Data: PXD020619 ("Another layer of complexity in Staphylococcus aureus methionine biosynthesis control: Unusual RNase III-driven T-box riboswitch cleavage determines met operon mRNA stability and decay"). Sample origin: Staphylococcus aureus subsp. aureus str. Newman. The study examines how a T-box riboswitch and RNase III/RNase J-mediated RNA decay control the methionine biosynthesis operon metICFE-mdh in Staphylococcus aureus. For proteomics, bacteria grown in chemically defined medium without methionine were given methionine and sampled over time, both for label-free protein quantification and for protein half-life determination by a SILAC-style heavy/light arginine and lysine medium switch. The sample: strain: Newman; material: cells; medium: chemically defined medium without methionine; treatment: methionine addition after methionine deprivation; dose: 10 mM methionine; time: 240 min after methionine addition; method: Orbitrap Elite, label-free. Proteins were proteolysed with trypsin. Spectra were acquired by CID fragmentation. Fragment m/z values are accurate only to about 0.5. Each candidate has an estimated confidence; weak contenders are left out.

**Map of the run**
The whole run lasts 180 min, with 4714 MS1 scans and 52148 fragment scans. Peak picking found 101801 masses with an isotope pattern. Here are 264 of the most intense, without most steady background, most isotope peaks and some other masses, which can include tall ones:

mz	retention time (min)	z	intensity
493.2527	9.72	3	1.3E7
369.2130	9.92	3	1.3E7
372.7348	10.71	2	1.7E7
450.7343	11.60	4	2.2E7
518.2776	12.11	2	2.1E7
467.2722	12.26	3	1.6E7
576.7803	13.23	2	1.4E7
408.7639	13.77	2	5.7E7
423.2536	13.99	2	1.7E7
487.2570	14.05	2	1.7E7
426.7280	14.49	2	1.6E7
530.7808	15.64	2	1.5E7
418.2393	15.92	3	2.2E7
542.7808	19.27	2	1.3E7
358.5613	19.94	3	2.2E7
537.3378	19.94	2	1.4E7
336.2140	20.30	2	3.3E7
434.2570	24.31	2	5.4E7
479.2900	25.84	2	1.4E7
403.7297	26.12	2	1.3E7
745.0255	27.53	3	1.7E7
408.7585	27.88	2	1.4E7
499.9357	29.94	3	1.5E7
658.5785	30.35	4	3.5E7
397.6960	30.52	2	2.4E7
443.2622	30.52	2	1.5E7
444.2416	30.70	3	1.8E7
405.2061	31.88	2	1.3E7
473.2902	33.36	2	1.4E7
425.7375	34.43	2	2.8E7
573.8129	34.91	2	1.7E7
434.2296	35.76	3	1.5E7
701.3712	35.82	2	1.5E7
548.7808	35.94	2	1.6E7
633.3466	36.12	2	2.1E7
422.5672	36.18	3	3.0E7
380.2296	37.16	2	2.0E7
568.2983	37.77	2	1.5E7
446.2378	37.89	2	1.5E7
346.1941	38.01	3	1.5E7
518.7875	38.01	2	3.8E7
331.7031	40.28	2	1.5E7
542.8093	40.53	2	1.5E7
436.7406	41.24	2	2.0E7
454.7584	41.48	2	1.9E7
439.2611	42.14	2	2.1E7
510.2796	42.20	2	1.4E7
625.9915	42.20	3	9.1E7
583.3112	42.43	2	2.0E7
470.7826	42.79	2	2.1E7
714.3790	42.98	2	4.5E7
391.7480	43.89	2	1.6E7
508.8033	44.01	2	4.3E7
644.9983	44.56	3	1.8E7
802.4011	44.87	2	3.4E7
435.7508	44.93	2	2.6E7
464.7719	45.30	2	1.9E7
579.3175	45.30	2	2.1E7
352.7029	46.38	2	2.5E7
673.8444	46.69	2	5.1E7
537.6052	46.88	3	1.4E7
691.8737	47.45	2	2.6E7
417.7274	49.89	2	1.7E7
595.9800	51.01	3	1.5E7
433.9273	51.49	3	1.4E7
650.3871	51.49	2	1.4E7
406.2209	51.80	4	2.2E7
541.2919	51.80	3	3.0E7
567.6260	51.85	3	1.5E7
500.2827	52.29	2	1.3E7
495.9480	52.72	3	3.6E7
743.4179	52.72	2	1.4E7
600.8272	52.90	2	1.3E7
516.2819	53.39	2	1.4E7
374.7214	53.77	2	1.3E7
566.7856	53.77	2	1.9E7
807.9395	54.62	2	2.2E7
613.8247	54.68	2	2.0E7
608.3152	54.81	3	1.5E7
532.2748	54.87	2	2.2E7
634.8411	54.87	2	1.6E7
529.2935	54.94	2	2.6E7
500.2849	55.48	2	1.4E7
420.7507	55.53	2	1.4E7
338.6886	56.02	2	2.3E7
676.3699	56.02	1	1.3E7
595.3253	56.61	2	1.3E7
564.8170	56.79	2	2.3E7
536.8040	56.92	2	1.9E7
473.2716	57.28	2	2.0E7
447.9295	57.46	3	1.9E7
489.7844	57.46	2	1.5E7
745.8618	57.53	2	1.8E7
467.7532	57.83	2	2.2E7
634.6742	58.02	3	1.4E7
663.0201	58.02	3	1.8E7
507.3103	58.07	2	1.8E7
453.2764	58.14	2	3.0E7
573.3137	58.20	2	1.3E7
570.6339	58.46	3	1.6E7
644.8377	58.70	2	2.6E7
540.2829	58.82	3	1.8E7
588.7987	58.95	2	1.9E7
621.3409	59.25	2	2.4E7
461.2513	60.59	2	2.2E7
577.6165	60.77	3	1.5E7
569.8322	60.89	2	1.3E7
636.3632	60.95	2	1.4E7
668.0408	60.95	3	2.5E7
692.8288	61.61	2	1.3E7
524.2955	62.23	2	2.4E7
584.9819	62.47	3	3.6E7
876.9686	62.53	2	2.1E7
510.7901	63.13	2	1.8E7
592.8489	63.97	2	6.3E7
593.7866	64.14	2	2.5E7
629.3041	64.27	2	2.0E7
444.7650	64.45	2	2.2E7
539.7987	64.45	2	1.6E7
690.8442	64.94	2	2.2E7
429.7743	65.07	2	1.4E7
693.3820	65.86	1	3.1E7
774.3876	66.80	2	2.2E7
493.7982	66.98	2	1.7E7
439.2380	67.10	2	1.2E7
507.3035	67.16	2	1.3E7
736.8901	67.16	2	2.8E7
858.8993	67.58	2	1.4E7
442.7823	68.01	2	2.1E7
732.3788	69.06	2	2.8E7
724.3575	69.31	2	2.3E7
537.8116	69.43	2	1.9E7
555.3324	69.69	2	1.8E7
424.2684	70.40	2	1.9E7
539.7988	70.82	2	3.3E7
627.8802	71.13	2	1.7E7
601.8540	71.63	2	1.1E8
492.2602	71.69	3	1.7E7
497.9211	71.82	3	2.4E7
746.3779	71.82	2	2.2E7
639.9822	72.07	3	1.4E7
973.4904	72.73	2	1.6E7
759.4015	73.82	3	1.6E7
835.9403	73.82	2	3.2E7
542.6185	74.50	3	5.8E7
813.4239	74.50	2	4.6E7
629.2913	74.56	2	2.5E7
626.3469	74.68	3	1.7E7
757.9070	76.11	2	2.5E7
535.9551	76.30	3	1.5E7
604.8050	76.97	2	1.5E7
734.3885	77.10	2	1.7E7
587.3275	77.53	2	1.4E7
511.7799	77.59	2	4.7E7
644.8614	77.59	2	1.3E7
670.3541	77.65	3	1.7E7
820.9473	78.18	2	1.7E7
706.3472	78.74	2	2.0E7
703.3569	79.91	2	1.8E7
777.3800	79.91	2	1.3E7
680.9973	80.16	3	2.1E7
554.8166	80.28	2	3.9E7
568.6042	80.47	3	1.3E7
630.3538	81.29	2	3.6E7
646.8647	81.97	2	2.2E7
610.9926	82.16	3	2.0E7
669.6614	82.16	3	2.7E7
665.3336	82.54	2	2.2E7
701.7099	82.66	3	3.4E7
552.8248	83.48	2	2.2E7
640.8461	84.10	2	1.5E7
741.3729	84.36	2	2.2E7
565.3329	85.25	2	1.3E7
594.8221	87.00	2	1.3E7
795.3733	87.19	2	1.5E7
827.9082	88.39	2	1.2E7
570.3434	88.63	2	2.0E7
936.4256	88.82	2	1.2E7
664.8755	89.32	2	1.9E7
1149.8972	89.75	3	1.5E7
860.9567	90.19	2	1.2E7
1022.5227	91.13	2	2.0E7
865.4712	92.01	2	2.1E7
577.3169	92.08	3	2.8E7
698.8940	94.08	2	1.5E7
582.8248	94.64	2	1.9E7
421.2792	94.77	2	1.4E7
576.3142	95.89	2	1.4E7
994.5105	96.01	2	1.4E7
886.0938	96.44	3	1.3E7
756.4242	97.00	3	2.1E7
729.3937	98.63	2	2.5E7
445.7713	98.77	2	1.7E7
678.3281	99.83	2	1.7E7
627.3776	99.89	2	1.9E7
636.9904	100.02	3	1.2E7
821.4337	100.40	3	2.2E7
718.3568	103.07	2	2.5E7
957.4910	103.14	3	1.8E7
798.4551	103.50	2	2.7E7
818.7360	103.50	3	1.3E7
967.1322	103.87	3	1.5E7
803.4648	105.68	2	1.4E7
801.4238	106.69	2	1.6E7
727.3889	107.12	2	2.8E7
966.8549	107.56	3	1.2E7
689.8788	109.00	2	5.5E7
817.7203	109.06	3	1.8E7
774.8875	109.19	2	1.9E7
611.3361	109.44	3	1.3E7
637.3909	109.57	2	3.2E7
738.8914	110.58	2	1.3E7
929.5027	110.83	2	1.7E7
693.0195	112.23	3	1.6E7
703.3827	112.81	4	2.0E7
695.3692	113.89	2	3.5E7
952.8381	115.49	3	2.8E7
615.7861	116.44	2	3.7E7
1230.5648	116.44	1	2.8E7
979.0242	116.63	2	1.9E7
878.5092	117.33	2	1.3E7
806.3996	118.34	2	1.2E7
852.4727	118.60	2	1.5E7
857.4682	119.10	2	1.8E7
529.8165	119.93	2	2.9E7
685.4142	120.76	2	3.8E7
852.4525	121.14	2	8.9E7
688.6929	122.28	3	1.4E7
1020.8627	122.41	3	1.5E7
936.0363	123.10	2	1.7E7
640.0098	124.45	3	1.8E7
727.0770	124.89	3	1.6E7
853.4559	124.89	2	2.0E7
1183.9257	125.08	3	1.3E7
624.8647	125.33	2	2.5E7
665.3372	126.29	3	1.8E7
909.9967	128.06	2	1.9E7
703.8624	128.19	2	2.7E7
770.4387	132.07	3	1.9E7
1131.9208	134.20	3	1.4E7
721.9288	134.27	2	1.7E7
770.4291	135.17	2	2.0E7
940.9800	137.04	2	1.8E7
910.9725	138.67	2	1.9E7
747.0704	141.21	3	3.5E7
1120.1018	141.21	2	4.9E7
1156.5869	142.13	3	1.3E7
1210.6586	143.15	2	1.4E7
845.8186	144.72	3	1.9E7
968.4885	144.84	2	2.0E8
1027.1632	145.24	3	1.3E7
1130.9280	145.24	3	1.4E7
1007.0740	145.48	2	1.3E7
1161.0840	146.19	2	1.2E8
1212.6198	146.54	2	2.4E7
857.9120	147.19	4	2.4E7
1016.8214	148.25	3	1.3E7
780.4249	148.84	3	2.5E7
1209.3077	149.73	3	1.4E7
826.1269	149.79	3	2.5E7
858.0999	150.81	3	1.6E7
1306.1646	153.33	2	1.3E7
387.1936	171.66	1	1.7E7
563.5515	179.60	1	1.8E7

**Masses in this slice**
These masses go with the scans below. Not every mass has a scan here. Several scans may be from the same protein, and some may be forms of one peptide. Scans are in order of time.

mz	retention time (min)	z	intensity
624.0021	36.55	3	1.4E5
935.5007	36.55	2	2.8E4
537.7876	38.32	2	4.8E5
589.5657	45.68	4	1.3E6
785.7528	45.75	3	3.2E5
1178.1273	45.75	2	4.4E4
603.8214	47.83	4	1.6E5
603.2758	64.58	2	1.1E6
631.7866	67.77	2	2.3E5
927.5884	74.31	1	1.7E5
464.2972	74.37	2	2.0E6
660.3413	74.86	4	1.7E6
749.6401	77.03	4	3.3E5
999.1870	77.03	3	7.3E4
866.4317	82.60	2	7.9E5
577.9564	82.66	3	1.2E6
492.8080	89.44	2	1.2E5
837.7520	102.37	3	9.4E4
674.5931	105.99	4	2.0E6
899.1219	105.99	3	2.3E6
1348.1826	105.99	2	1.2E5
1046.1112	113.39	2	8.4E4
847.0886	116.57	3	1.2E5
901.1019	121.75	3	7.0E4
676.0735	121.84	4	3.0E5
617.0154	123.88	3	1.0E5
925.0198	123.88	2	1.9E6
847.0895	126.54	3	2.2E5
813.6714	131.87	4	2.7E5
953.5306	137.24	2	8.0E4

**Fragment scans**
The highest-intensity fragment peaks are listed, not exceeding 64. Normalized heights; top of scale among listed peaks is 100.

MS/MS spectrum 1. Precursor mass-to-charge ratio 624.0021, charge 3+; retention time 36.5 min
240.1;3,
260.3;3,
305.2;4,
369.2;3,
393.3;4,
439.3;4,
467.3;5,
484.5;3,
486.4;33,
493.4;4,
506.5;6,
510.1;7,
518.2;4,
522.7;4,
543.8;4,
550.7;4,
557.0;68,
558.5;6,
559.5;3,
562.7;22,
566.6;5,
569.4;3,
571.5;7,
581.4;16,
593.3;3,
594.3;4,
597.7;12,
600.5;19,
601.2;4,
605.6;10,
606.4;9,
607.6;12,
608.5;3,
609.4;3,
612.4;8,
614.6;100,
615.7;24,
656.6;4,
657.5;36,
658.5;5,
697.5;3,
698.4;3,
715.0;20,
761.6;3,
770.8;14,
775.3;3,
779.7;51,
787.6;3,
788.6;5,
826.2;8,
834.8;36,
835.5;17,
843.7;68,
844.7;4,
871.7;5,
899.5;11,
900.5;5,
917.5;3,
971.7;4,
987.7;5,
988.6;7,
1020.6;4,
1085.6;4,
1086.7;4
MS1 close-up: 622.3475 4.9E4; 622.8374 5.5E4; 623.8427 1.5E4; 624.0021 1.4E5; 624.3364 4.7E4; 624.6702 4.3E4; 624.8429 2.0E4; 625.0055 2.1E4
Match: ALQEDVKDGEKPVNLSK
Estimated confidence: secure
Source protein: Lipoprotein (NWMN_0428, A0A0H3K722)
Fragment annotation:
- y9, 971.7
- y9 2+, 486.4
- y13 2+, 715.0
- y14 2+, 779.7
- y15 2+, 843.7
- y15 3+, 562.7
- y16 3+, 600.5
- b8, 899.5
- b10, 1085.6
- b11 2+, 607.6
- y6 or y12 2+, 657.5
- y14-H2O 2+ or y14-NH3 2+, 770.8
- b8 M+1, 900.5

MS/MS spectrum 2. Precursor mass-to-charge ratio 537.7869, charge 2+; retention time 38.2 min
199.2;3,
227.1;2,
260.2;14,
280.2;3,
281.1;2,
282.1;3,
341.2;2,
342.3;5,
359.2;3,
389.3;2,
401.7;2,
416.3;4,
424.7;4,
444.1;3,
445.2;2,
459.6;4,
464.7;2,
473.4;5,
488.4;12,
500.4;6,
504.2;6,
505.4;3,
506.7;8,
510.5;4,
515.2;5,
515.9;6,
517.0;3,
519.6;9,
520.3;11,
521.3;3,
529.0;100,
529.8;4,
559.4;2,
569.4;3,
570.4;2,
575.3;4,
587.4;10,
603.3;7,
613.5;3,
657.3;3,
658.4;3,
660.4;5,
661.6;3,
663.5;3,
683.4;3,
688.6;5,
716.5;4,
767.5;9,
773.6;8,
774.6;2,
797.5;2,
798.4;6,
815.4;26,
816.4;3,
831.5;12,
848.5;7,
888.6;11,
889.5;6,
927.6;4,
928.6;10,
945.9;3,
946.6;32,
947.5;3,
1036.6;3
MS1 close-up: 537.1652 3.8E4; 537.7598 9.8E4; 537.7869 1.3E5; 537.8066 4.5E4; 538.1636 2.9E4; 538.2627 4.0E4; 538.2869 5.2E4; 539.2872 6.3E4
Match: KDDIDVEIK
Estimated confidence: secure
Source protein: Lipoprotein (NWMN_0428, A0A0H3K722)
Fragment annotation:
- y2, 260.2
- y3, 389.3
- y4, 488.4
- y5, 603.3
- y6, 716.5
- y7, 831.5
- y8, 946.6
- b3, 359.2
- b5, 587.4
- b7, 815.4
- b8, 928.6
- b2-NH3, 227.1
- b3-H2O, 341.2
- b5-H2O, 569.4
- b7-H2O, 797.5
- b7-NH3, 798.4
- p-H2O 2+, 529.0
- b7 M+1, 816.4
- y8 M+1, 947.5

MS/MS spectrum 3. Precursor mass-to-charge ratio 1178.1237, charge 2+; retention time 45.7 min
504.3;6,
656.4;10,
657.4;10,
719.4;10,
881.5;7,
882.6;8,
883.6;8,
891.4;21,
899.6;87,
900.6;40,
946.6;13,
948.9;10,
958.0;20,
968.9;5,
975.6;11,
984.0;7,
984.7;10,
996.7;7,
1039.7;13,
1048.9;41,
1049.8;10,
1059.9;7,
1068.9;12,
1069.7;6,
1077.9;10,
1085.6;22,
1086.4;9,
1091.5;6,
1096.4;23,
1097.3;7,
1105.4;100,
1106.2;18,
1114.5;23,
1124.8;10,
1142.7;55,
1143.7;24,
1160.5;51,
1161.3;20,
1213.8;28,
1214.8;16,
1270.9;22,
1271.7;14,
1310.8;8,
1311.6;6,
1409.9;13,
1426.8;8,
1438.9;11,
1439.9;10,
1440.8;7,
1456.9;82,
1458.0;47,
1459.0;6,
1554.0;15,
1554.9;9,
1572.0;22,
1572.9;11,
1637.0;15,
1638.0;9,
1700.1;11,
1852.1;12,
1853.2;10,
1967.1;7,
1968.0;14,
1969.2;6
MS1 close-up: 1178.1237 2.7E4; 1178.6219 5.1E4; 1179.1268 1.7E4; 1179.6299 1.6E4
Compared with scan 1, this peptide measures about 485.25 Da heavier. The peaks in common include scan 1's b8 and b10. Shifted by that mass, divided by the ion's charge: that scan's y9 to 1456.9 (y13 here), y13 2+ to 958.0 (y17 2+ here).
Match: ALQEDVKDGEKPVNLSKDEIK
Estimated confidence: secure
Source protein: Lipoprotein (NWMN_0428, A0A0H3K722)
Fragment annotation:
- y4, 504.3
- y6, 719.4
- y8, 946.6
- y10, 1142.7
- y11, 1270.9
- y13, 1456.9
- y14, 1572.0
- y15, 1700.1
- y17 2+, 958.0
- b6, 656.4
- b8, 899.6
- b10, 1085.6
- b11, 1213.8
- b12, 1310.8
- b13, 1409.9
- b15, 1637.0
- b17, 1852.1
- b18, 1967.1
- b18 2+, 984.0
- b19 2+, 1048.9
- b20 2+, 1105.4
- y10-H2O, 1124.8
- y13-H2O, 1438.9
- y14-H2O, 1554.0
- y17-H2O 2+, 948.9
- b8-H2O, 881.5
- b8-NH3, 882.6
- b8 M+1, 900.6
- b10 M+1, 1086.4
- y10 M+1, 1143.7
- b11 M+1, 1214.8
- y11 M+1, 1271.7
- y13-H2O M+1, 1439.9
- y13 M+1, 1458.0
- y14 M+1, 1572.9
- b15 M+1, 1638.0
- b17 M+1, 1853.2

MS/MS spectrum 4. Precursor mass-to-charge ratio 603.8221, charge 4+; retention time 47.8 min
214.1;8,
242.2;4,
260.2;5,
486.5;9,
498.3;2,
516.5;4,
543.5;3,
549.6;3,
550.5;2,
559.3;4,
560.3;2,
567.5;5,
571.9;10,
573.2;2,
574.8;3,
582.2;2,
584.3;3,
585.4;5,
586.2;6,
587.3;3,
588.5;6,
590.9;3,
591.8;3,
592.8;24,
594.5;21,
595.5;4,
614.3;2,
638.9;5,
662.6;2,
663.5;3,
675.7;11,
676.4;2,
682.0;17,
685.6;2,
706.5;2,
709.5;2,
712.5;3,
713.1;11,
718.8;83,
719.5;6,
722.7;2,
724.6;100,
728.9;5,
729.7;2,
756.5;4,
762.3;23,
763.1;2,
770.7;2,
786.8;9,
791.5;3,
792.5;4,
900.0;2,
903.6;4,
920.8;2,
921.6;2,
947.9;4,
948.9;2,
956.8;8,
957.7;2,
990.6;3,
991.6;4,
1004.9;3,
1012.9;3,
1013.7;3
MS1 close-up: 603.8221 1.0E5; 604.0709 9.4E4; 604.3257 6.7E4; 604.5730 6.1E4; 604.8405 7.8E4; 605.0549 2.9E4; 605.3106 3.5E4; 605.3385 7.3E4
Match: (cam)-ALQEDVKDGEKPVNLSKDEIK
Estimated confidence: favoured
Source protein: Lipoprotein (NWMN_0428, A0A0H3K722), if the peptide is right
Fragment annotation:
- y2, 260.2
- y13 2+, 728.9
- y13 3+, 486.5
- y14 2+, 786.8
- y16 2+, 900.0
- y18 3+, 682.0
- y19 3+, 724.6
- y20 3+, 762.3
- b19 3+, 718.8
- a2, 214.1
- b10 2+ or y10 2+, 571.9
- b16 3+ or y16-H2O 3+, 594.5

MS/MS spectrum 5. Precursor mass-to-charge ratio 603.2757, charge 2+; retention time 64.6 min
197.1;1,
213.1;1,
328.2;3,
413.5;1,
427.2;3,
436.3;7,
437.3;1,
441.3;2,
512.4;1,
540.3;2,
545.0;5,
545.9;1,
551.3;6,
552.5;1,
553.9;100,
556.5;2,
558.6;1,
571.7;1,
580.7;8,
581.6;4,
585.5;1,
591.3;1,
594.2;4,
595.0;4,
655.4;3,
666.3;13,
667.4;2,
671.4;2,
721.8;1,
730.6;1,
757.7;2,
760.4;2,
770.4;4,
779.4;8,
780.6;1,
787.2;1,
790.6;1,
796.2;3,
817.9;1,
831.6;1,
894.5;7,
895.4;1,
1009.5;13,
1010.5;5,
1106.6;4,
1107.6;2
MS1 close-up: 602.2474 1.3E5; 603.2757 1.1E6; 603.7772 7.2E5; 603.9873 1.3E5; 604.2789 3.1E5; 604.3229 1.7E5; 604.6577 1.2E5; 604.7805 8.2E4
Match: VPDDLDDFNR
Estimated confidence: secure
Source protein: Uncharacterized protein SAV1875 (SAV1875, P0A0K0)
Fragment annotation:
- y3, 436.3
- y4, 551.3
- y5, 666.3
- y6, 779.4
- y7, 894.5
- y8, 1009.5
- y9, 1106.6
- y9 2+, 553.9
- b4, 427.2
- b5, 540.3
- b6, 655.4
- b7, 770.4
- y3 M+1, 437.3
- y4 M+1, 552.5
- y5 M+1, 667.4
- y6 M+1, 780.6
- y7 M+1, 895.4
- y8 M+1, 1010.5
- y9 M+1, 1107.6

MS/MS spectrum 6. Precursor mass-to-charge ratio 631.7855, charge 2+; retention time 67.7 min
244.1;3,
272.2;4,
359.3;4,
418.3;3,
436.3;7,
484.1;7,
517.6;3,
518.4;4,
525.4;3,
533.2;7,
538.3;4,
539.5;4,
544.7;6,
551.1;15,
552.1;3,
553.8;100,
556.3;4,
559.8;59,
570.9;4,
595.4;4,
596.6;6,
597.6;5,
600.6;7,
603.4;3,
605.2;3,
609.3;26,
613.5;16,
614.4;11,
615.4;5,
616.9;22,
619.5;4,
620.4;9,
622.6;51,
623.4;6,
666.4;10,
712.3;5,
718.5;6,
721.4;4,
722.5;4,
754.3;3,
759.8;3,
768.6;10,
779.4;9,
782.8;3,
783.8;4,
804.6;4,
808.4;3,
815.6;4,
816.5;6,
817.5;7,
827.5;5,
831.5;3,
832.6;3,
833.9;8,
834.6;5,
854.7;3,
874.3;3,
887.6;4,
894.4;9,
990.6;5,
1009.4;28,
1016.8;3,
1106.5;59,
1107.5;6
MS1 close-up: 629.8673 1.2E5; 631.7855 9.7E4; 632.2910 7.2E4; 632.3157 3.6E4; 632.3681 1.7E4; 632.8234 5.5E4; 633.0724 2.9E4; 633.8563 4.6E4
Against scan 5, this peptide measures about 57.02 Da heavier. Shared peaks include that scan's y3, y4, y5, y6, y7, y8, y9 and y9 2+. Moved by the same mass: that scan's b4 to 484.1, b6 to 712.3, b7 to 827.5.
Match: (cam)-VPDDLDDFNR
Estimated confidence: probable
Source protein: Uncharacterized protein SAV1875 (SAV1875, P0A0K0)
Fragment annotation:
- y3, 436.3
- y4, 551.1
- y5, 666.4
- y6, 779.4
- y7, 894.4
- y8, 1009.4
- y9, 1106.5
- y9 2+, 553.8
- b4, 484.1
- b6, 712.3
- b7, 827.5
- y2-NH3, 272.2
- y3-H2O, 418.3
- y4-H2O, 533.2
- p-H2O 2+, 622.6
- y4 M+1, 552.1
- y9 M+1, 1107.5

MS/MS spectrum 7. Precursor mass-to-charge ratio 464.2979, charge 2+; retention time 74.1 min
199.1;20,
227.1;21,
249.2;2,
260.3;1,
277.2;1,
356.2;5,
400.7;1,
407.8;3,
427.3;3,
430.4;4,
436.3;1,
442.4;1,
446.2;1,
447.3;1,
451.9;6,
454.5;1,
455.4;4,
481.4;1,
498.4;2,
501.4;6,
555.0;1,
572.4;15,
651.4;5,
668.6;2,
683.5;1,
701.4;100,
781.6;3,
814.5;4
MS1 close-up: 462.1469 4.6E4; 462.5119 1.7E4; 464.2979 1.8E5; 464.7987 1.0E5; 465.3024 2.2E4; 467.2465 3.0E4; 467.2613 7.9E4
Match: LLEAAGLIK
Estimated confidence: secure
Source protein: Lipoprotein (NWMN_0428, A0A0H3K722)
Fragment annotation:
- y2, 260.3
- y4, 430.4
- y5, 501.4
- y6, 572.4
- y7, 701.4
- y8, 814.5
- y8 2+, 407.8
- b2, 227.1
- b3, 356.2
- b4, 427.3
- b5, 498.4
- b8, 781.6
- b7-NH3, 651.4
- a2, 199.1
- p-H2O 2+, 455.4

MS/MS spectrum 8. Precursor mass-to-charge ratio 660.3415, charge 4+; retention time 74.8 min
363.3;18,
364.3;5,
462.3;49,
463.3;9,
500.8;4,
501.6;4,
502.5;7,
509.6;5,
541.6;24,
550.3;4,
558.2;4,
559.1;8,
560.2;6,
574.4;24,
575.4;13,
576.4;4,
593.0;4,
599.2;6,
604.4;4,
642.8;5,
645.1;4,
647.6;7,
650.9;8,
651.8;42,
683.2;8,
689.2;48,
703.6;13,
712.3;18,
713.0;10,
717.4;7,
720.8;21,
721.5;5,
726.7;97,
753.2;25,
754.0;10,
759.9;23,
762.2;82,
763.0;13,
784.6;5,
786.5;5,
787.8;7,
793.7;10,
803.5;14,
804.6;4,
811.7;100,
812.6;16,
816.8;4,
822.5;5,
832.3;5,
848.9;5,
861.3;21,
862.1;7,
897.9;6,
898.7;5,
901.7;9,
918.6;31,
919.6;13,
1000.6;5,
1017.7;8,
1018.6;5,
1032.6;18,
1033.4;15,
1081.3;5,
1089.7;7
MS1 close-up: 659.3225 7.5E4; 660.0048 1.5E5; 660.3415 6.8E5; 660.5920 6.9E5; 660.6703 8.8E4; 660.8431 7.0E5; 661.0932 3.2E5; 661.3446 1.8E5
Match: KDLSNAGAHVVDESVVVDNNIVTSR
Estimated confidence: secure
Source protein: Uncharacterized protein SAV1875 (SAV1875, P0A0K0)
Fragment annotation:
- y3, 363.3
- y4, 462.3
- y5, 575.4
- y7, 803.5
- y9, 1017.7
- b12 2+, 604.4
- b14 2+, 712.3
- b15 2+, 762.2
- b16 2+, 811.7
- b16 3+, 541.6
- b17 2+, 861.3
- b17 3+, 574.4
- b21 3+, 726.7
- b14-H2O 2+, 703.6
- y12 2+ or y18 3+, 651.8
- b18 2+ or y8, 918.6
- y3 M+1, 364.3
- y4 M+1, 463.3
- y5 M+1, 576.4
- y7 M+1, 804.6
- y9 M+1, 1018.6

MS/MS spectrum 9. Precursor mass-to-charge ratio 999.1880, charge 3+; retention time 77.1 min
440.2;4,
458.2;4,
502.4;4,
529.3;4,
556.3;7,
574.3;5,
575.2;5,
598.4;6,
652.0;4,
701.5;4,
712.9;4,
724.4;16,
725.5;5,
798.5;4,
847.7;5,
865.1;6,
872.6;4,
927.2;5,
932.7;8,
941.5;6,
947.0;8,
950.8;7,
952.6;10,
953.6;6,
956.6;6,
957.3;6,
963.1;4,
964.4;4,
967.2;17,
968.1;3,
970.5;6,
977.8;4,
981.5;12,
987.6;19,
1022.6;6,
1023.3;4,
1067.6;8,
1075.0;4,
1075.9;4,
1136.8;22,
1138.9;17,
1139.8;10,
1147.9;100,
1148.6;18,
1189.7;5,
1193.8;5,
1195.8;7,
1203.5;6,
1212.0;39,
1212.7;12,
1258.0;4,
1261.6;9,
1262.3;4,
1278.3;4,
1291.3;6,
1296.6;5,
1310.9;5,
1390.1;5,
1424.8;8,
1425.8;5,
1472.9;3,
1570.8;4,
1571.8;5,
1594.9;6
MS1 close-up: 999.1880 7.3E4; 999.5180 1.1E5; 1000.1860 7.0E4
Match: SNSDAVKPYINIVAVNDKDLDNKTYAK
Estimated confidence: secure
Source protein: Lipoprotein (NWMN_0428, A0A0H3K722)
Fragment annotation:
- y6, 724.4
- y8, 952.6
- y9, 1067.6
- y10, 1195.8
- y10 2+, 598.4
- y12, 1424.8
- y12 2+, 712.9
- y14, 1594.9
- y15 2+, 847.7
- y20 2+, 1147.9
- y21 2+, 1212.0
- y22 2+, 1261.6
- b6, 574.3
- b11, 1189.7
- b12 2+, 652.0
- b13 2+, 701.5
- b14, 1472.9
- b15, 1571.8
- b19 2+, 1022.6
- b21 2+, 1136.8
- b22 2+, 1193.8
- y20-H2O 2+, 1138.9
- b5-NH3, 458.2
- b6-H2O, 556.3
- y6 M+1, 725.5
- y8 M+1, 953.6
- y12 M+1, 1425.8

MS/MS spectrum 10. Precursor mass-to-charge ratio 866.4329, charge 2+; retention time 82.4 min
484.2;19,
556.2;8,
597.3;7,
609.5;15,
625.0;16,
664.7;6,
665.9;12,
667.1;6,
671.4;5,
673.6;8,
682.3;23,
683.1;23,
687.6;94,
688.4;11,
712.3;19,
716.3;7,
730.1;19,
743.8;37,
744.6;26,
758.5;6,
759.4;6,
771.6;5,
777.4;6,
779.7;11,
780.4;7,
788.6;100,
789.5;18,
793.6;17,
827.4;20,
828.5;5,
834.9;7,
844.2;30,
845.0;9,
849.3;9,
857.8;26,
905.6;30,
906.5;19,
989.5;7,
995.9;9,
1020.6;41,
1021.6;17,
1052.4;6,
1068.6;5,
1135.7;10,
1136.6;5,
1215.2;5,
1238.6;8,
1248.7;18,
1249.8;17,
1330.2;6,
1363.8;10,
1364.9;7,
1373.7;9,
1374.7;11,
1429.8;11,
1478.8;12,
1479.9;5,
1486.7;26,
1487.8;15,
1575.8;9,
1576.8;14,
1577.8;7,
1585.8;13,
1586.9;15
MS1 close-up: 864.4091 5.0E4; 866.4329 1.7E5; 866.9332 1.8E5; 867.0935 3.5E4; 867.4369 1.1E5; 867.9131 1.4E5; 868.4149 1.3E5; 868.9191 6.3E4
Relative to scan 6, this peptide measures about 469.29 Da heavier. Recurring here: scan 6's b4, b6 and b7. Shifted by that mass: that scan's y3 to 905.6 (y7 here), y4 to 1020.6 (y8 here), y5 to 1135.7 (y9 here), y6 to 1248.7 (y10 here), y7 to 1363.8 (y11 here).
Match: (cam)-VPDDLDDFNREIVK
Estimated confidence: probable
Source protein: Uncharacterized protein SAV1875 (SAV1875, P0A0K0)
Fragment annotation:
- y6, 758.5
- y7, 905.6
- y8, 1020.6
- y9, 1135.7
- y10, 1248.7
- y10 2+, 625.0
- y11, 1363.8
- y11 2+, 682.3
- y12, 1478.8
- y13, 1575.8
- y13 2+, 788.6
- b4, 484.2
- b5, 597.3
- b6, 712.3
- b7, 827.4
- b11, 1373.7
- b11 2+, 687.6
- b12, 1486.7
- b12 2+, 743.8
- b13, 1585.8
- b13 2+, 793.6
- y11-H2O 2+, 673.6
- p-H2O 2+, 857.8
- b7 M+1, 828.5
- y7 M+1, 906.5
- y8 M+1, 1021.6
- y9 M+1, 1136.6
- y10 M+1, 1249.8
- y11 M+1, 1364.9
- y12 M+1, 1479.9
- b12 M+1, 1487.8
- b13 M+1, 1586.9

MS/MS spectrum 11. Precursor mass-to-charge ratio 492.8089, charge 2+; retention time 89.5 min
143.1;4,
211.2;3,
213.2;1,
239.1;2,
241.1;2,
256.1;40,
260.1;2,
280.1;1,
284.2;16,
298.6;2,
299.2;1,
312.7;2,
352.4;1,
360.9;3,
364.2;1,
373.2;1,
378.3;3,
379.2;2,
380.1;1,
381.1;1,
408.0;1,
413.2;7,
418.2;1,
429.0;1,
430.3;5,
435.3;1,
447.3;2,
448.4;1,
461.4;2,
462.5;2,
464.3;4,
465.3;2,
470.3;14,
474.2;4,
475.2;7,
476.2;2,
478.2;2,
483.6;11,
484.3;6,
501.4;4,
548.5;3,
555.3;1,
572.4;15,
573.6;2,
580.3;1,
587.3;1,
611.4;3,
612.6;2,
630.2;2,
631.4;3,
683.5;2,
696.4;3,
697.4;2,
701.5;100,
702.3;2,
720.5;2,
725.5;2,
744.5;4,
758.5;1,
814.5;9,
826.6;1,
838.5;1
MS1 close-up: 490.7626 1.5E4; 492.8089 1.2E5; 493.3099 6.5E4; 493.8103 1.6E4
Compared with scan 7, this peptide measures about 57.02 Da heavier. The peaks in common include scan 7's y4, y5, y6, y7 and y8. Shifted by that mass: that scan's b2 to 284.2, b3 to 413.2.
Match: (cam)-LLEAAGLIK
Estimated confidence: probable
Source protein: Lipoprotein (NWMN_0428, A0A0H3K722)
Fragment annotation:
- y4, 430.3
- y5, 501.4
- y6, 572.4
- y7, 701.5
- y8, 814.5
- b2, 284.2
- b3, 413.2
- a1, 143.1
- a2, 256.1
- p-H2O 2+, 483.6
- y6 M+1, 573.6
- y7 M+1, 702.3

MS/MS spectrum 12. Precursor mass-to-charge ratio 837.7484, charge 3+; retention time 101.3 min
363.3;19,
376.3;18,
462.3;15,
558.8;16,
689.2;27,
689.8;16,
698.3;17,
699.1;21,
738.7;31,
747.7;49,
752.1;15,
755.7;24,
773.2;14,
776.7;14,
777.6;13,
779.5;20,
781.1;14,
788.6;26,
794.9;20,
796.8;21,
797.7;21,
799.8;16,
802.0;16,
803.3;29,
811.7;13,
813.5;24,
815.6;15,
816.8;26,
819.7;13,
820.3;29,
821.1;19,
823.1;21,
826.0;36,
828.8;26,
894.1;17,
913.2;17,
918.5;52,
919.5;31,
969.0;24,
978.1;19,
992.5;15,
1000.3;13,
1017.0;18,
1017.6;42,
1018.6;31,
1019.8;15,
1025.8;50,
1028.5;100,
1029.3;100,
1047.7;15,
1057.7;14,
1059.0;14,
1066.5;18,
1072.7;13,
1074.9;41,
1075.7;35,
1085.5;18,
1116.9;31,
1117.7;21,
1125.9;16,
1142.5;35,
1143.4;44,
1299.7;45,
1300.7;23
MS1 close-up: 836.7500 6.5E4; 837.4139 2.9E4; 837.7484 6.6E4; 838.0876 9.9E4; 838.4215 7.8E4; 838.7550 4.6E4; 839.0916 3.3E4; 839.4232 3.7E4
Against scan 8, this peptide measures about 127.11 Da lighter. Recurring here: scan 8's y3, y4 and y9. Shifted by that mass, divided by the ion's charge: that scan's b15 2+ to 698.3 (b14 2+ here), b16 2+ to 747.7 (b15 2+ here).
Match: DLSN(deam)AGAHVVDESVVVDNNIVTSR
Estimated confidence: favoured
Source protein: Uncharacterized protein SAV1875 (SAV1875, P0A0K0), if the peptide is right
Fragment annotation:
- y3, 363.3
- y4, 462.3
- y8, 918.5
- y9, 1017.6
- y10, 1116.9
- y10 2+, 558.8
- y22 2+, 1142.5
- y23 3+, 799.8
- b14 2+, 698.3
- b15 2+, 747.7
- b19 2+, 969.0
- b20 2+, 1025.8
- b21 2+, 1074.9
- b22 2+, 1125.9
- b16-H2O 2+, 788.6
- y8 M+1, 919.5
- y9 M+1, 1018.6
- y10 M+1, 1117.7

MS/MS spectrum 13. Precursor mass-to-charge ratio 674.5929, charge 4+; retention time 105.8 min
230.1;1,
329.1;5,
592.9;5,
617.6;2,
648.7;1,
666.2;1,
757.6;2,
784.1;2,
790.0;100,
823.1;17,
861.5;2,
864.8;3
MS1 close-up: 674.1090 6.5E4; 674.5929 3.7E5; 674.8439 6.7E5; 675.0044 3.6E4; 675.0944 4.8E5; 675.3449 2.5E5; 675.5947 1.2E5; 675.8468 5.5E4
Match: NDVPTFAIC(cam)HGPQILIDTDDLKGR
Estimated confidence: uncertain
Source protein: Uncharacterized protein SAV1875 (SAV1875, P0A0K0), if the peptide is right
Fragment annotation:
- y21 3+, 790.0
- y22 3+, 823.1
- y23 3+, 861.5
- b2, 230.1
- b3, 329.1

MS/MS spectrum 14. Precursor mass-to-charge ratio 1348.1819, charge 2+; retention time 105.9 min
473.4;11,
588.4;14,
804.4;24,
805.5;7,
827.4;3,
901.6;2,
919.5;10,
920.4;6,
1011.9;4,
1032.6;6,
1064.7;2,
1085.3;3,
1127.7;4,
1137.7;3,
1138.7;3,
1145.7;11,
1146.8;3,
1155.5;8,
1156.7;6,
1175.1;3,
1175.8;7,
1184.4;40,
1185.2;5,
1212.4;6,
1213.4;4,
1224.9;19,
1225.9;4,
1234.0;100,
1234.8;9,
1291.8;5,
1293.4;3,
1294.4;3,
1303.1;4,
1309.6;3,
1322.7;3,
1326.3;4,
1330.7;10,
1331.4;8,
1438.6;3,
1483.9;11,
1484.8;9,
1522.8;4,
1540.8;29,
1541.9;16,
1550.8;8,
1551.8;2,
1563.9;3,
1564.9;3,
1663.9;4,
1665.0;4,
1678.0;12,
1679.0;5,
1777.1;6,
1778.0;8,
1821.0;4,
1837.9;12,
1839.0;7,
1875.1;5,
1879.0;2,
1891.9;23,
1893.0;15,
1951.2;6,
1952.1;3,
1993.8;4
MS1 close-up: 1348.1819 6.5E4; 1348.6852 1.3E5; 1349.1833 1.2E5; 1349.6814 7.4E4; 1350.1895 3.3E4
Match: NDVPTFAIC(cam)HGPQILIDTDDLKGR
Estimated confidence: secure
Source protein: Uncharacterized protein SAV1875 (SAV1875, P0A0K0)
Fragment annotation:
- y4, 473.4
- y5, 588.4
- y7, 804.4
- y8, 919.5
- y9, 1032.6
- y10, 1145.7
- y13, 1483.9
- y14, 1540.8
- y15, 1678.0
- y16, 1837.9
- y19 2+, 1085.3
- y21 2+, 1184.4
- y22 2+, 1234.0
- b10, 1155.5
- b12, 1309.6
- b14, 1550.8
- b15, 1663.9
- b16, 1777.1
- b17, 1891.9
- y8-H2O, 901.6
- y16-NH3, 1821.0
- y22-H2O 2+, 1224.9
- y7 M+1, 805.5
- y8 M+1, 920.4
- y10 M+1, 1146.8
- b10 M+1, 1156.7
- y13 M+1, 1484.8
- y14 M+1, 1541.9
- b14 M+1, 1551.8
- b15 M+1, 1665.0
- y15 M+1, 1679.0
- b16 M+1, 1778.0
- y16 M+1, 1839.0
- b17 M+1, 1893.0

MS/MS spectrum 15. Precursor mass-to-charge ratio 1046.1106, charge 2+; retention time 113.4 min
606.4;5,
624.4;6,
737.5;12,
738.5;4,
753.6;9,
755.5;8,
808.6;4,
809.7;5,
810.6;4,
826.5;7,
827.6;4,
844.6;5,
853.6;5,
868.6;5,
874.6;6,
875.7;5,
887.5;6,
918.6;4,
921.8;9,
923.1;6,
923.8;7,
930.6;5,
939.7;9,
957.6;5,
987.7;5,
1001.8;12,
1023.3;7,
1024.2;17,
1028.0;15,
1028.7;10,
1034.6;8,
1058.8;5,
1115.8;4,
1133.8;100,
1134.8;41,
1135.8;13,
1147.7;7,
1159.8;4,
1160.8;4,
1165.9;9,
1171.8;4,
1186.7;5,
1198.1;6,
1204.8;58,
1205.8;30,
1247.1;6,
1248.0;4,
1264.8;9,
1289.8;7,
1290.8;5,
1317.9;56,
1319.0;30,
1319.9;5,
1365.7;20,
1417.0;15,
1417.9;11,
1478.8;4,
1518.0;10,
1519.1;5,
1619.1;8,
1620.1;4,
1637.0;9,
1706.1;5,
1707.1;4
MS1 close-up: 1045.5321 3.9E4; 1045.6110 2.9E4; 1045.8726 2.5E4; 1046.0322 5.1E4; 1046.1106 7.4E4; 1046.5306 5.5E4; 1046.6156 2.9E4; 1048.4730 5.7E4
Match: ISALSTTVLAPLGIYSDKIK selected as M+1
Estimated confidence: probable
Source protein: Lipoprotein (NWMN_0428, A0A0H3K722)
Fragment annotation:
- y6, 753.6
- y8, 923.8
- y10, 1133.8
- y11, 1204.8
- y12, 1317.9
- y13, 1417.0
- y14, 1518.0
- y15, 1619.1
- y16, 1706.1
- y16 2+, 853.6
- b10, 957.6
- y10-H2O, 1115.8
- b8-H2O, 755.5
- b9-H2O, 868.6
- b10-H2O, 939.7
- y10 M+1, 1134.8
- y11 M+1, 1205.8
- y12 M+1, 1319.0
- y13 M+1, 1417.9
- y14 M+1, 1519.1
- y15 M+1, 1620.1
- y16 M+1, 1707.1

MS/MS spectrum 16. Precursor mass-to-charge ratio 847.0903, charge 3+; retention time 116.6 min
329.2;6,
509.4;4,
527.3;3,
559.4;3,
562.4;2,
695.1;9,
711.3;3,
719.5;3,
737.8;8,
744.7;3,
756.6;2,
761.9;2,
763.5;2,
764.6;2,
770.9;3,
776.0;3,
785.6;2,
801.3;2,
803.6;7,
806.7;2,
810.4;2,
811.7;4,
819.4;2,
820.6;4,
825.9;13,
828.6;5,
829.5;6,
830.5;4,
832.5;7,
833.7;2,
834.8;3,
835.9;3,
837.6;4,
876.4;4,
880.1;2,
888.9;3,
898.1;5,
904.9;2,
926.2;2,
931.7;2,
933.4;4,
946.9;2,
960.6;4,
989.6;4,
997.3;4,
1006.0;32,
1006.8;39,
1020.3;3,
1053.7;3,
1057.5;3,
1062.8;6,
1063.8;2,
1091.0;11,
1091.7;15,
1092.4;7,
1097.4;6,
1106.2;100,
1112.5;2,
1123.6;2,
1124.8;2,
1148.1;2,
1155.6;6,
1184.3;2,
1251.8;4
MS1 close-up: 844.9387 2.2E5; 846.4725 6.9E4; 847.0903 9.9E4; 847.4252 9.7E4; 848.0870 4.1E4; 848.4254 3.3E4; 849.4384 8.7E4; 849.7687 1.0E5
Match: NDVPTFAIC(cam)HGPQILIDTDD(cam)LK
Estimated confidence: outside chance
Could also be: NDVPTFAIC(cam)HGPQILIDTD(cam)DLK [outside chance]; NDVPTFAIC(cam)HGPQILID(cam)TDDLK [outside chance]; NDVPTFAIC(cam)HGPQILIDTDDLK(cam) [outside chance]
These differ only in where the modification sits.
Source protein: Uncharacterized protein SAV1875 (SAV1875, P0A0K0), if the peptide is right
Fragment annotation for the leading candidate:
- y6, 763.5
- y7, 876.4
- y8, 989.6
- y15 2+, 898.1
- y17 2+, 1006.8
- y19 2+, 1106.2
- b3, 329.2
- b5, 527.3
- b13 2+, 719.5
- b14 2+, 776.0
- b5-H2O, 509.4

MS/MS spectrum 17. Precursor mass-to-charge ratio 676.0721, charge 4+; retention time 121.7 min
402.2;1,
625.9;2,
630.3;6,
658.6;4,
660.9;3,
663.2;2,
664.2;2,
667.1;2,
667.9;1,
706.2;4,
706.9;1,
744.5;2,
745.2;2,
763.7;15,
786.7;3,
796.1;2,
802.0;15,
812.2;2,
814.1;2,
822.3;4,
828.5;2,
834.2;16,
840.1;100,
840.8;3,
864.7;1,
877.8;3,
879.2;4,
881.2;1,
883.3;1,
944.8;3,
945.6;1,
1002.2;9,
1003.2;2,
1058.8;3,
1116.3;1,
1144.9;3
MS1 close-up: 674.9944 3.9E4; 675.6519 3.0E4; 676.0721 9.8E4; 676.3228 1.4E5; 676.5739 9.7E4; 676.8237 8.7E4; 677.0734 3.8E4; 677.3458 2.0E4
Match: ALNDGDIDMNAFQHFAFLDQYKK
Estimated confidence: secure
Source protein: Lipoprotein (NWMN_0428, A0A0H3K722)
Fragment annotation:
- y12 2+, 786.7
- y14 2+, 879.2
- y15 2+, 944.8
- y17 2+, 1058.8
- y17 3+, 706.2
- y18 3+, 744.5
- y19 2+, 1144.9
- y19 3+, 763.7
- y20 3+, 802.0
- y21 3+, 840.1
- y16 2+ or b18-H2O 2+, 1002.2

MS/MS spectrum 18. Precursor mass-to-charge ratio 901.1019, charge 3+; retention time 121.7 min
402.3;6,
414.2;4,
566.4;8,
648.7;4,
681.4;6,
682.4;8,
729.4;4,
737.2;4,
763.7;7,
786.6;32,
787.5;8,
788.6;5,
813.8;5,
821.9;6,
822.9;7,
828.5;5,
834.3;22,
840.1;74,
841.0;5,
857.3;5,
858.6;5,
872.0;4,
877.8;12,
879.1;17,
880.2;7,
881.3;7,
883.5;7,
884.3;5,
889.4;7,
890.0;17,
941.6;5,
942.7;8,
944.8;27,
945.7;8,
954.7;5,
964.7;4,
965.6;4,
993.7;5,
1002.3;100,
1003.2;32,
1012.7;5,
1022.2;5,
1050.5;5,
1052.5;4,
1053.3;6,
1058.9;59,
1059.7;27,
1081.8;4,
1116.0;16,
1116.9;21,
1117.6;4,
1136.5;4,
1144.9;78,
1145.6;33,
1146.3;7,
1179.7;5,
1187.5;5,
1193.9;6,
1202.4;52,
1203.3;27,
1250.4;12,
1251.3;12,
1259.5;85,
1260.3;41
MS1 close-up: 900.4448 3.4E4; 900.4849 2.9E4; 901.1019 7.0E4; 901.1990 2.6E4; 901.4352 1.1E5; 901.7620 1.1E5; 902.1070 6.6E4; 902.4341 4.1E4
Same neutral mass as scan 17, at another charge and at about the same time. The peaks in common include that scan's y12 2+, y14 2+, y15 2+, y17 2+, y19 2+ and y21 3+.
Match: ALNDGDIDMNAFQHFAFLDQYKK
Estimated confidence: probable
Source protein: Lipoprotein (NWMN_0428, A0A0H3K722)
Fragment annotation:
- y7, 941.6
- y8, 1012.7
- y12 2+, 786.6
- y14 2+, 879.1
- y15 2+, 944.8
- y16 2+, 1002.3
- y17 2+, 1058.9
- y18 2+, 1116.0
- y19 2+, 1144.9
- y20 2+, 1202.4
- y21 2+, 1259.5
- y21 3+, 840.1
- y22 3+, 877.8
- b17 2+, 954.7
- y21-H2O 2+, 1250.4

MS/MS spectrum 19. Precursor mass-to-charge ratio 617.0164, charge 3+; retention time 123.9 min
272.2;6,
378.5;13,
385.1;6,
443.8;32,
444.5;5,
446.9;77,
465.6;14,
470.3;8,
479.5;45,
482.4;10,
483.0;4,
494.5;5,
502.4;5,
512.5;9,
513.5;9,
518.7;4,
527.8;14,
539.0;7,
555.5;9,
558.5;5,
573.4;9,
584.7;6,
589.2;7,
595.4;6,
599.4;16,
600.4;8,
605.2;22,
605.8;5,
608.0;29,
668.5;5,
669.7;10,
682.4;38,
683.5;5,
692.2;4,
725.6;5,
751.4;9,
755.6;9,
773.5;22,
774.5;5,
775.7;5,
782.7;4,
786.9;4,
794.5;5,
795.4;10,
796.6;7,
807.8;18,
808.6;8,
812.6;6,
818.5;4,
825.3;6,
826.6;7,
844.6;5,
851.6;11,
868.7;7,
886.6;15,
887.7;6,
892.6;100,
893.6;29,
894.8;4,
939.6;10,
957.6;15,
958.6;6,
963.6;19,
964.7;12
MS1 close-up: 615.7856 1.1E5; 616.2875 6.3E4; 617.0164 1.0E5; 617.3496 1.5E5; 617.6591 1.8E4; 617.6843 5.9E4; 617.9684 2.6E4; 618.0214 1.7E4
Match: ISALSTTVLAPLGIYSDK
Estimated confidence: secure
Source protein: Lipoprotein (NWMN_0428, A0A0H3K722)
Fragment annotation:
- y6, 682.4
- y7, 795.4
- y8, 892.6
- y8 2+, 446.9
- y9, 963.6
- y9 2+, 482.4
- y10 2+, 539.0
- b3, 272.2
- b6, 573.4
- b8, 773.5
- b9, 886.6
- b9 2+, 443.8
- b10, 957.6
- b10 2+, 479.5
- b11 2+, 527.8
- b14 2+, 669.7
- b6-H2O, 555.5
- b8-H2O, 755.6
- b10-H2O, 939.6
- b10-H2O 2+, 470.3
- y6 M+1, 683.5
- b8 M+1, 774.5
- b9 M+1, 887.7
- y8 M+1, 893.6
- b10 M+1, 958.6
- y9 M+1, 964.7

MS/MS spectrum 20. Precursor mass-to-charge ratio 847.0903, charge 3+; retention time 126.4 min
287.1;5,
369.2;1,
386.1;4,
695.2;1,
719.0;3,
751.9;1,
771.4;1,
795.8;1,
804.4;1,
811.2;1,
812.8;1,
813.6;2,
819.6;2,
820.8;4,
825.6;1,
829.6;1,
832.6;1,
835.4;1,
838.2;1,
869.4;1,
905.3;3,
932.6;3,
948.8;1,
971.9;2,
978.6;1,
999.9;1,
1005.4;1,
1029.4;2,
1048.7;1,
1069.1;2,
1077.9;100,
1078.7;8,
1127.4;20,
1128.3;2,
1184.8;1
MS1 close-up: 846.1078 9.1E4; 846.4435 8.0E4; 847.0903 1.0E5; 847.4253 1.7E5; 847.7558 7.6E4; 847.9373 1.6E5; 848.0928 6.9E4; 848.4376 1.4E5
Match: (cam)-NDVPTFAIC(cam)HGPQILIDTDDLK
Estimated confidence: outside chance
Source protein: Uncharacterized protein SAV1875 (SAV1875, P0A0K0), if the peptide is right
Fragment annotation:
- y7, 819.6
- y8, 932.6
- y16 2+, 905.3
- y18 2+, 1029.4
- y19 2+, 1077.9
- y19 3+, 719.0
- y20 2+, 1127.4
- b2, 287.1
- b3, 386.1

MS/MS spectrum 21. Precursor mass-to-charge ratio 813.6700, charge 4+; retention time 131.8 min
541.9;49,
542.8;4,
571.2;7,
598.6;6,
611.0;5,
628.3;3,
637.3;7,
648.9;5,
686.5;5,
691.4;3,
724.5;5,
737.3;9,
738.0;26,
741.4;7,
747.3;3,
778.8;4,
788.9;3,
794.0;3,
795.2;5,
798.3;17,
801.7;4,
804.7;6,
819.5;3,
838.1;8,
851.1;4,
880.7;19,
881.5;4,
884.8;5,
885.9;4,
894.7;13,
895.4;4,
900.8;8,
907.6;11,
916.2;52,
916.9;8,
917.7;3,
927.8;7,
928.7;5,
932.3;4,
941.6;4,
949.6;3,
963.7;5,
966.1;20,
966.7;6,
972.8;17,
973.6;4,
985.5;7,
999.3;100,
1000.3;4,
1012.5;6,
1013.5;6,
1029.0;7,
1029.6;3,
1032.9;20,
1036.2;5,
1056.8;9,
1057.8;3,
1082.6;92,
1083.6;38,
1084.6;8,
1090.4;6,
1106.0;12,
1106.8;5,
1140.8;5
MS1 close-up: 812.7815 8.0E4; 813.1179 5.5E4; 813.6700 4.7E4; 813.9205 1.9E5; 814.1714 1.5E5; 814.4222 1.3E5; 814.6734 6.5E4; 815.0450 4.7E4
Match: (cam)-VTVDVGIAEAKPEDYDALLIPGGFSPDHLR
Estimated confidence: uncertain
Could also be: VTVD(cam)VGIAEAKPEDYDALLIPGGFSPDHLR [outside chance]
These differ only in where the modification sits.
Source protein: Uncharacterized protein SAV1875 (SAV1875, P0A0K0), if the peptide is right
Fragment annotation for the leading candidate:
- y5, 637.3
- y9, 985.5
- y10, 1082.6
- y10 2+, 541.9
- y19 2+, 1056.8
- y25 3+, 894.7
- y27 3+, 966.1
- y29 3+, 1032.9
- b6, 628.3
- b9, 941.6
- b10, 1012.5
- b11, 1140.8
- b16 2+, 880.7
- b17 2+, 916.2
- b18 2+, 972.8
- y28 3+ or y18-H2O 2+, 999.3
- y10 M+1, 1083.6

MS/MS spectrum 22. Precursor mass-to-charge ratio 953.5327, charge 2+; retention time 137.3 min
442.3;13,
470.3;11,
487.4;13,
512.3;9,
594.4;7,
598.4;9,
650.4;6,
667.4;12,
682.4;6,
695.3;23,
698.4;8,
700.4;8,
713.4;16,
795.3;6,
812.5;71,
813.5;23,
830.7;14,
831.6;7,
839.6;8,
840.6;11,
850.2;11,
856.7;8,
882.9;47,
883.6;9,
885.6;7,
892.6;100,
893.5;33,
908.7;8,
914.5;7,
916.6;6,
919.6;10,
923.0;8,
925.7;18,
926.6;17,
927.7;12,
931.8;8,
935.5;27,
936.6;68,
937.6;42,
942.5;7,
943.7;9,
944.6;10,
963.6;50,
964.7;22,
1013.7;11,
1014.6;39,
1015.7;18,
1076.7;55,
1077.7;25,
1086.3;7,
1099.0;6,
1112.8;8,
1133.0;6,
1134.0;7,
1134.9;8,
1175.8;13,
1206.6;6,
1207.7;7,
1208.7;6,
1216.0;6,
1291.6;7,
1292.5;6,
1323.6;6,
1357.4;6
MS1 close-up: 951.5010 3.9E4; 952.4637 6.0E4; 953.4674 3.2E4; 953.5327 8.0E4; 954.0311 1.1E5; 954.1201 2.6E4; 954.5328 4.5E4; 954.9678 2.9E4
Match: (cam)-ISALSTTVLAPLGIYSDK
Estimated confidence: outside chance
Source protein: Lipoprotein (NWMN_0428, A0A0H3K722), if the peptide is right
Fragment annotation:
- y4, 512.3
- y6, 682.4
- y8, 892.6
- y9, 963.6
- y10, 1076.7
- y11, 1175.8
- b4, 442.3
- b9, 943.7
- b10, 1014.6
- b7-H2O, 713.4
- b8-H2O, 812.5
- p-H2O 2+, 944.6
- b8-H2O M+1, 813.5
- y8 M+1, 893.5
- y9 M+1, 964.7
- b10 M+1, 1015.7
- y10 M+1, 1077.7

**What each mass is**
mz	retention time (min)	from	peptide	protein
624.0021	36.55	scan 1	ALQEDVKDGEKPVNLSK	Lipoprotein (A0A0H3K722)
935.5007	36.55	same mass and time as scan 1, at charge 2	ALQEDVKDGEKPVNLSK	Lipoprotein (A0A0H3K722)
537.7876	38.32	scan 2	KDDIDVEIK	Lipoprotein (A0A0H3K722)
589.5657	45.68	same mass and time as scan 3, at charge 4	ALQEDVKDGEKPVNLSKDEIK	Lipoprotein (A0A0H3K722)
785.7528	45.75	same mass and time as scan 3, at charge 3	ALQEDVKDGEKPVNLSKDEIK	Lipoprotein (A0A0H3K722)
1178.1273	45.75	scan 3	ALQEDVKDGEKPVNLSKDEIK	Lipoprotein (A0A0H3K722)
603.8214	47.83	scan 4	(cam)-ALQEDVKDGEKPVNLSKDEIK (uncertain)	Lipoprotein (A0A0H3K722), if the peptide is right
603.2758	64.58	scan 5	VPDDLDDFNR	SAV1875
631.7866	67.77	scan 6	(cam)-VPDDLDDFNR	SAV1875
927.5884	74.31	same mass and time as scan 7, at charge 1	LLEAAGLIK	Lipoprotein (A0A0H3K722)
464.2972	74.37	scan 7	LLEAAGLIK	Lipoprotein (A0A0H3K722)
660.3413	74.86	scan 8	KDLSNAGAHVVDESVVVDNNIVTSR	SAV1875
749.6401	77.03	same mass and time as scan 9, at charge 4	SNSDAVKPYINIVAVNDKDLDNKTYAK	Lipoprotein (A0A0H3K722)
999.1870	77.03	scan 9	SNSDAVKPYINIVAVNDKDLDNKTYAK	Lipoprotein (A0A0H3K722)
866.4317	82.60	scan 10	(cam)-VPDDLDDFNREIVK	SAV1875
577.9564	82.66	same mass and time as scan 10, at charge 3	(cam)-VPDDLDDFNREIVK	SAV1875
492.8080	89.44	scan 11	(cam)-LLEAAGLIK	Lipoprotein (A0A0H3K722)
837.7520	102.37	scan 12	DLSN(deam)AGAHVVDESVVVDNNIVTSR (uncertain)	SAV1875, if the peptide is right
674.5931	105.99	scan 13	NDVPTFAIC(cam)HGPQILIDTDDLKGR (uncertain)	SAV1875, if the peptide is right
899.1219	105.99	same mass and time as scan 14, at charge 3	NDVPTFAIC(cam)HGPQILIDTDDLKGR	SAV1875
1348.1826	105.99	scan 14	NDVPTFAIC(cam)HGPQILIDTDDLKGR	SAV1875
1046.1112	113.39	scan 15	ISALSTTVLAPLGIYSDKIK selected as M+1	Lipoprotein (A0A0H3K722)
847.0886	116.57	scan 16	NDVPTFAIC(cam)HGPQILIDTDD(cam)LK (only a guess)	SAV1875, if the peptide is right
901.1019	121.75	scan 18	ALNDGDIDMNAFQHFAFLDQYKK	Lipoprotein (A0A0H3K722)
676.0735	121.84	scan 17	ALNDGDIDMNAFQHFAFLDQYKK	Lipoprotein (A0A0H3K722)
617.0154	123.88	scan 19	ISALSTTVLAPLGIYSDK	Lipoprotein (A0A0H3K722)
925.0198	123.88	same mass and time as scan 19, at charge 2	ISALSTTVLAPLGIYSDK	Lipoprotein (A0A0H3K722)
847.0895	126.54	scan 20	(cam)-NDVPTFAIC(cam)HGPQILIDTDDLK (only a guess)	SAV1875, if the peptide is right
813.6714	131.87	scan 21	(cam)-VTVDVGIAEAKPEDYDALLIPGGFSPDHLR (uncertain)	SAV1875, if the peptide is right
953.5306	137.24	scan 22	(cam)-ISALSTTVLAPLGIYSDK (only a guess)	Lipoprotein (A0A0H3K722), if the peptide is right

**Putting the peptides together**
- Scans 1, 2, 3, 7, 9, 11, 15, 17, 18 and 19: 8 peptides of Lipoprotein (NWMN_0428, A0A0H3K722). These scans cover residues 47-55, 66-88, 95-114, 140-148, 213-239 and 252-272 of its 280 residues. Scans 4 and 22 may belong here too.
- Scans 5, 6, 8, 10 and 14: 4 peptides of Uncharacterized protein SAV1875 (SAV1875, P0A0K0). These scans cover residues 97-120 and 130-168 of its 171 residues. Scans 12, 13, 16, 20 and 21 may belong here too.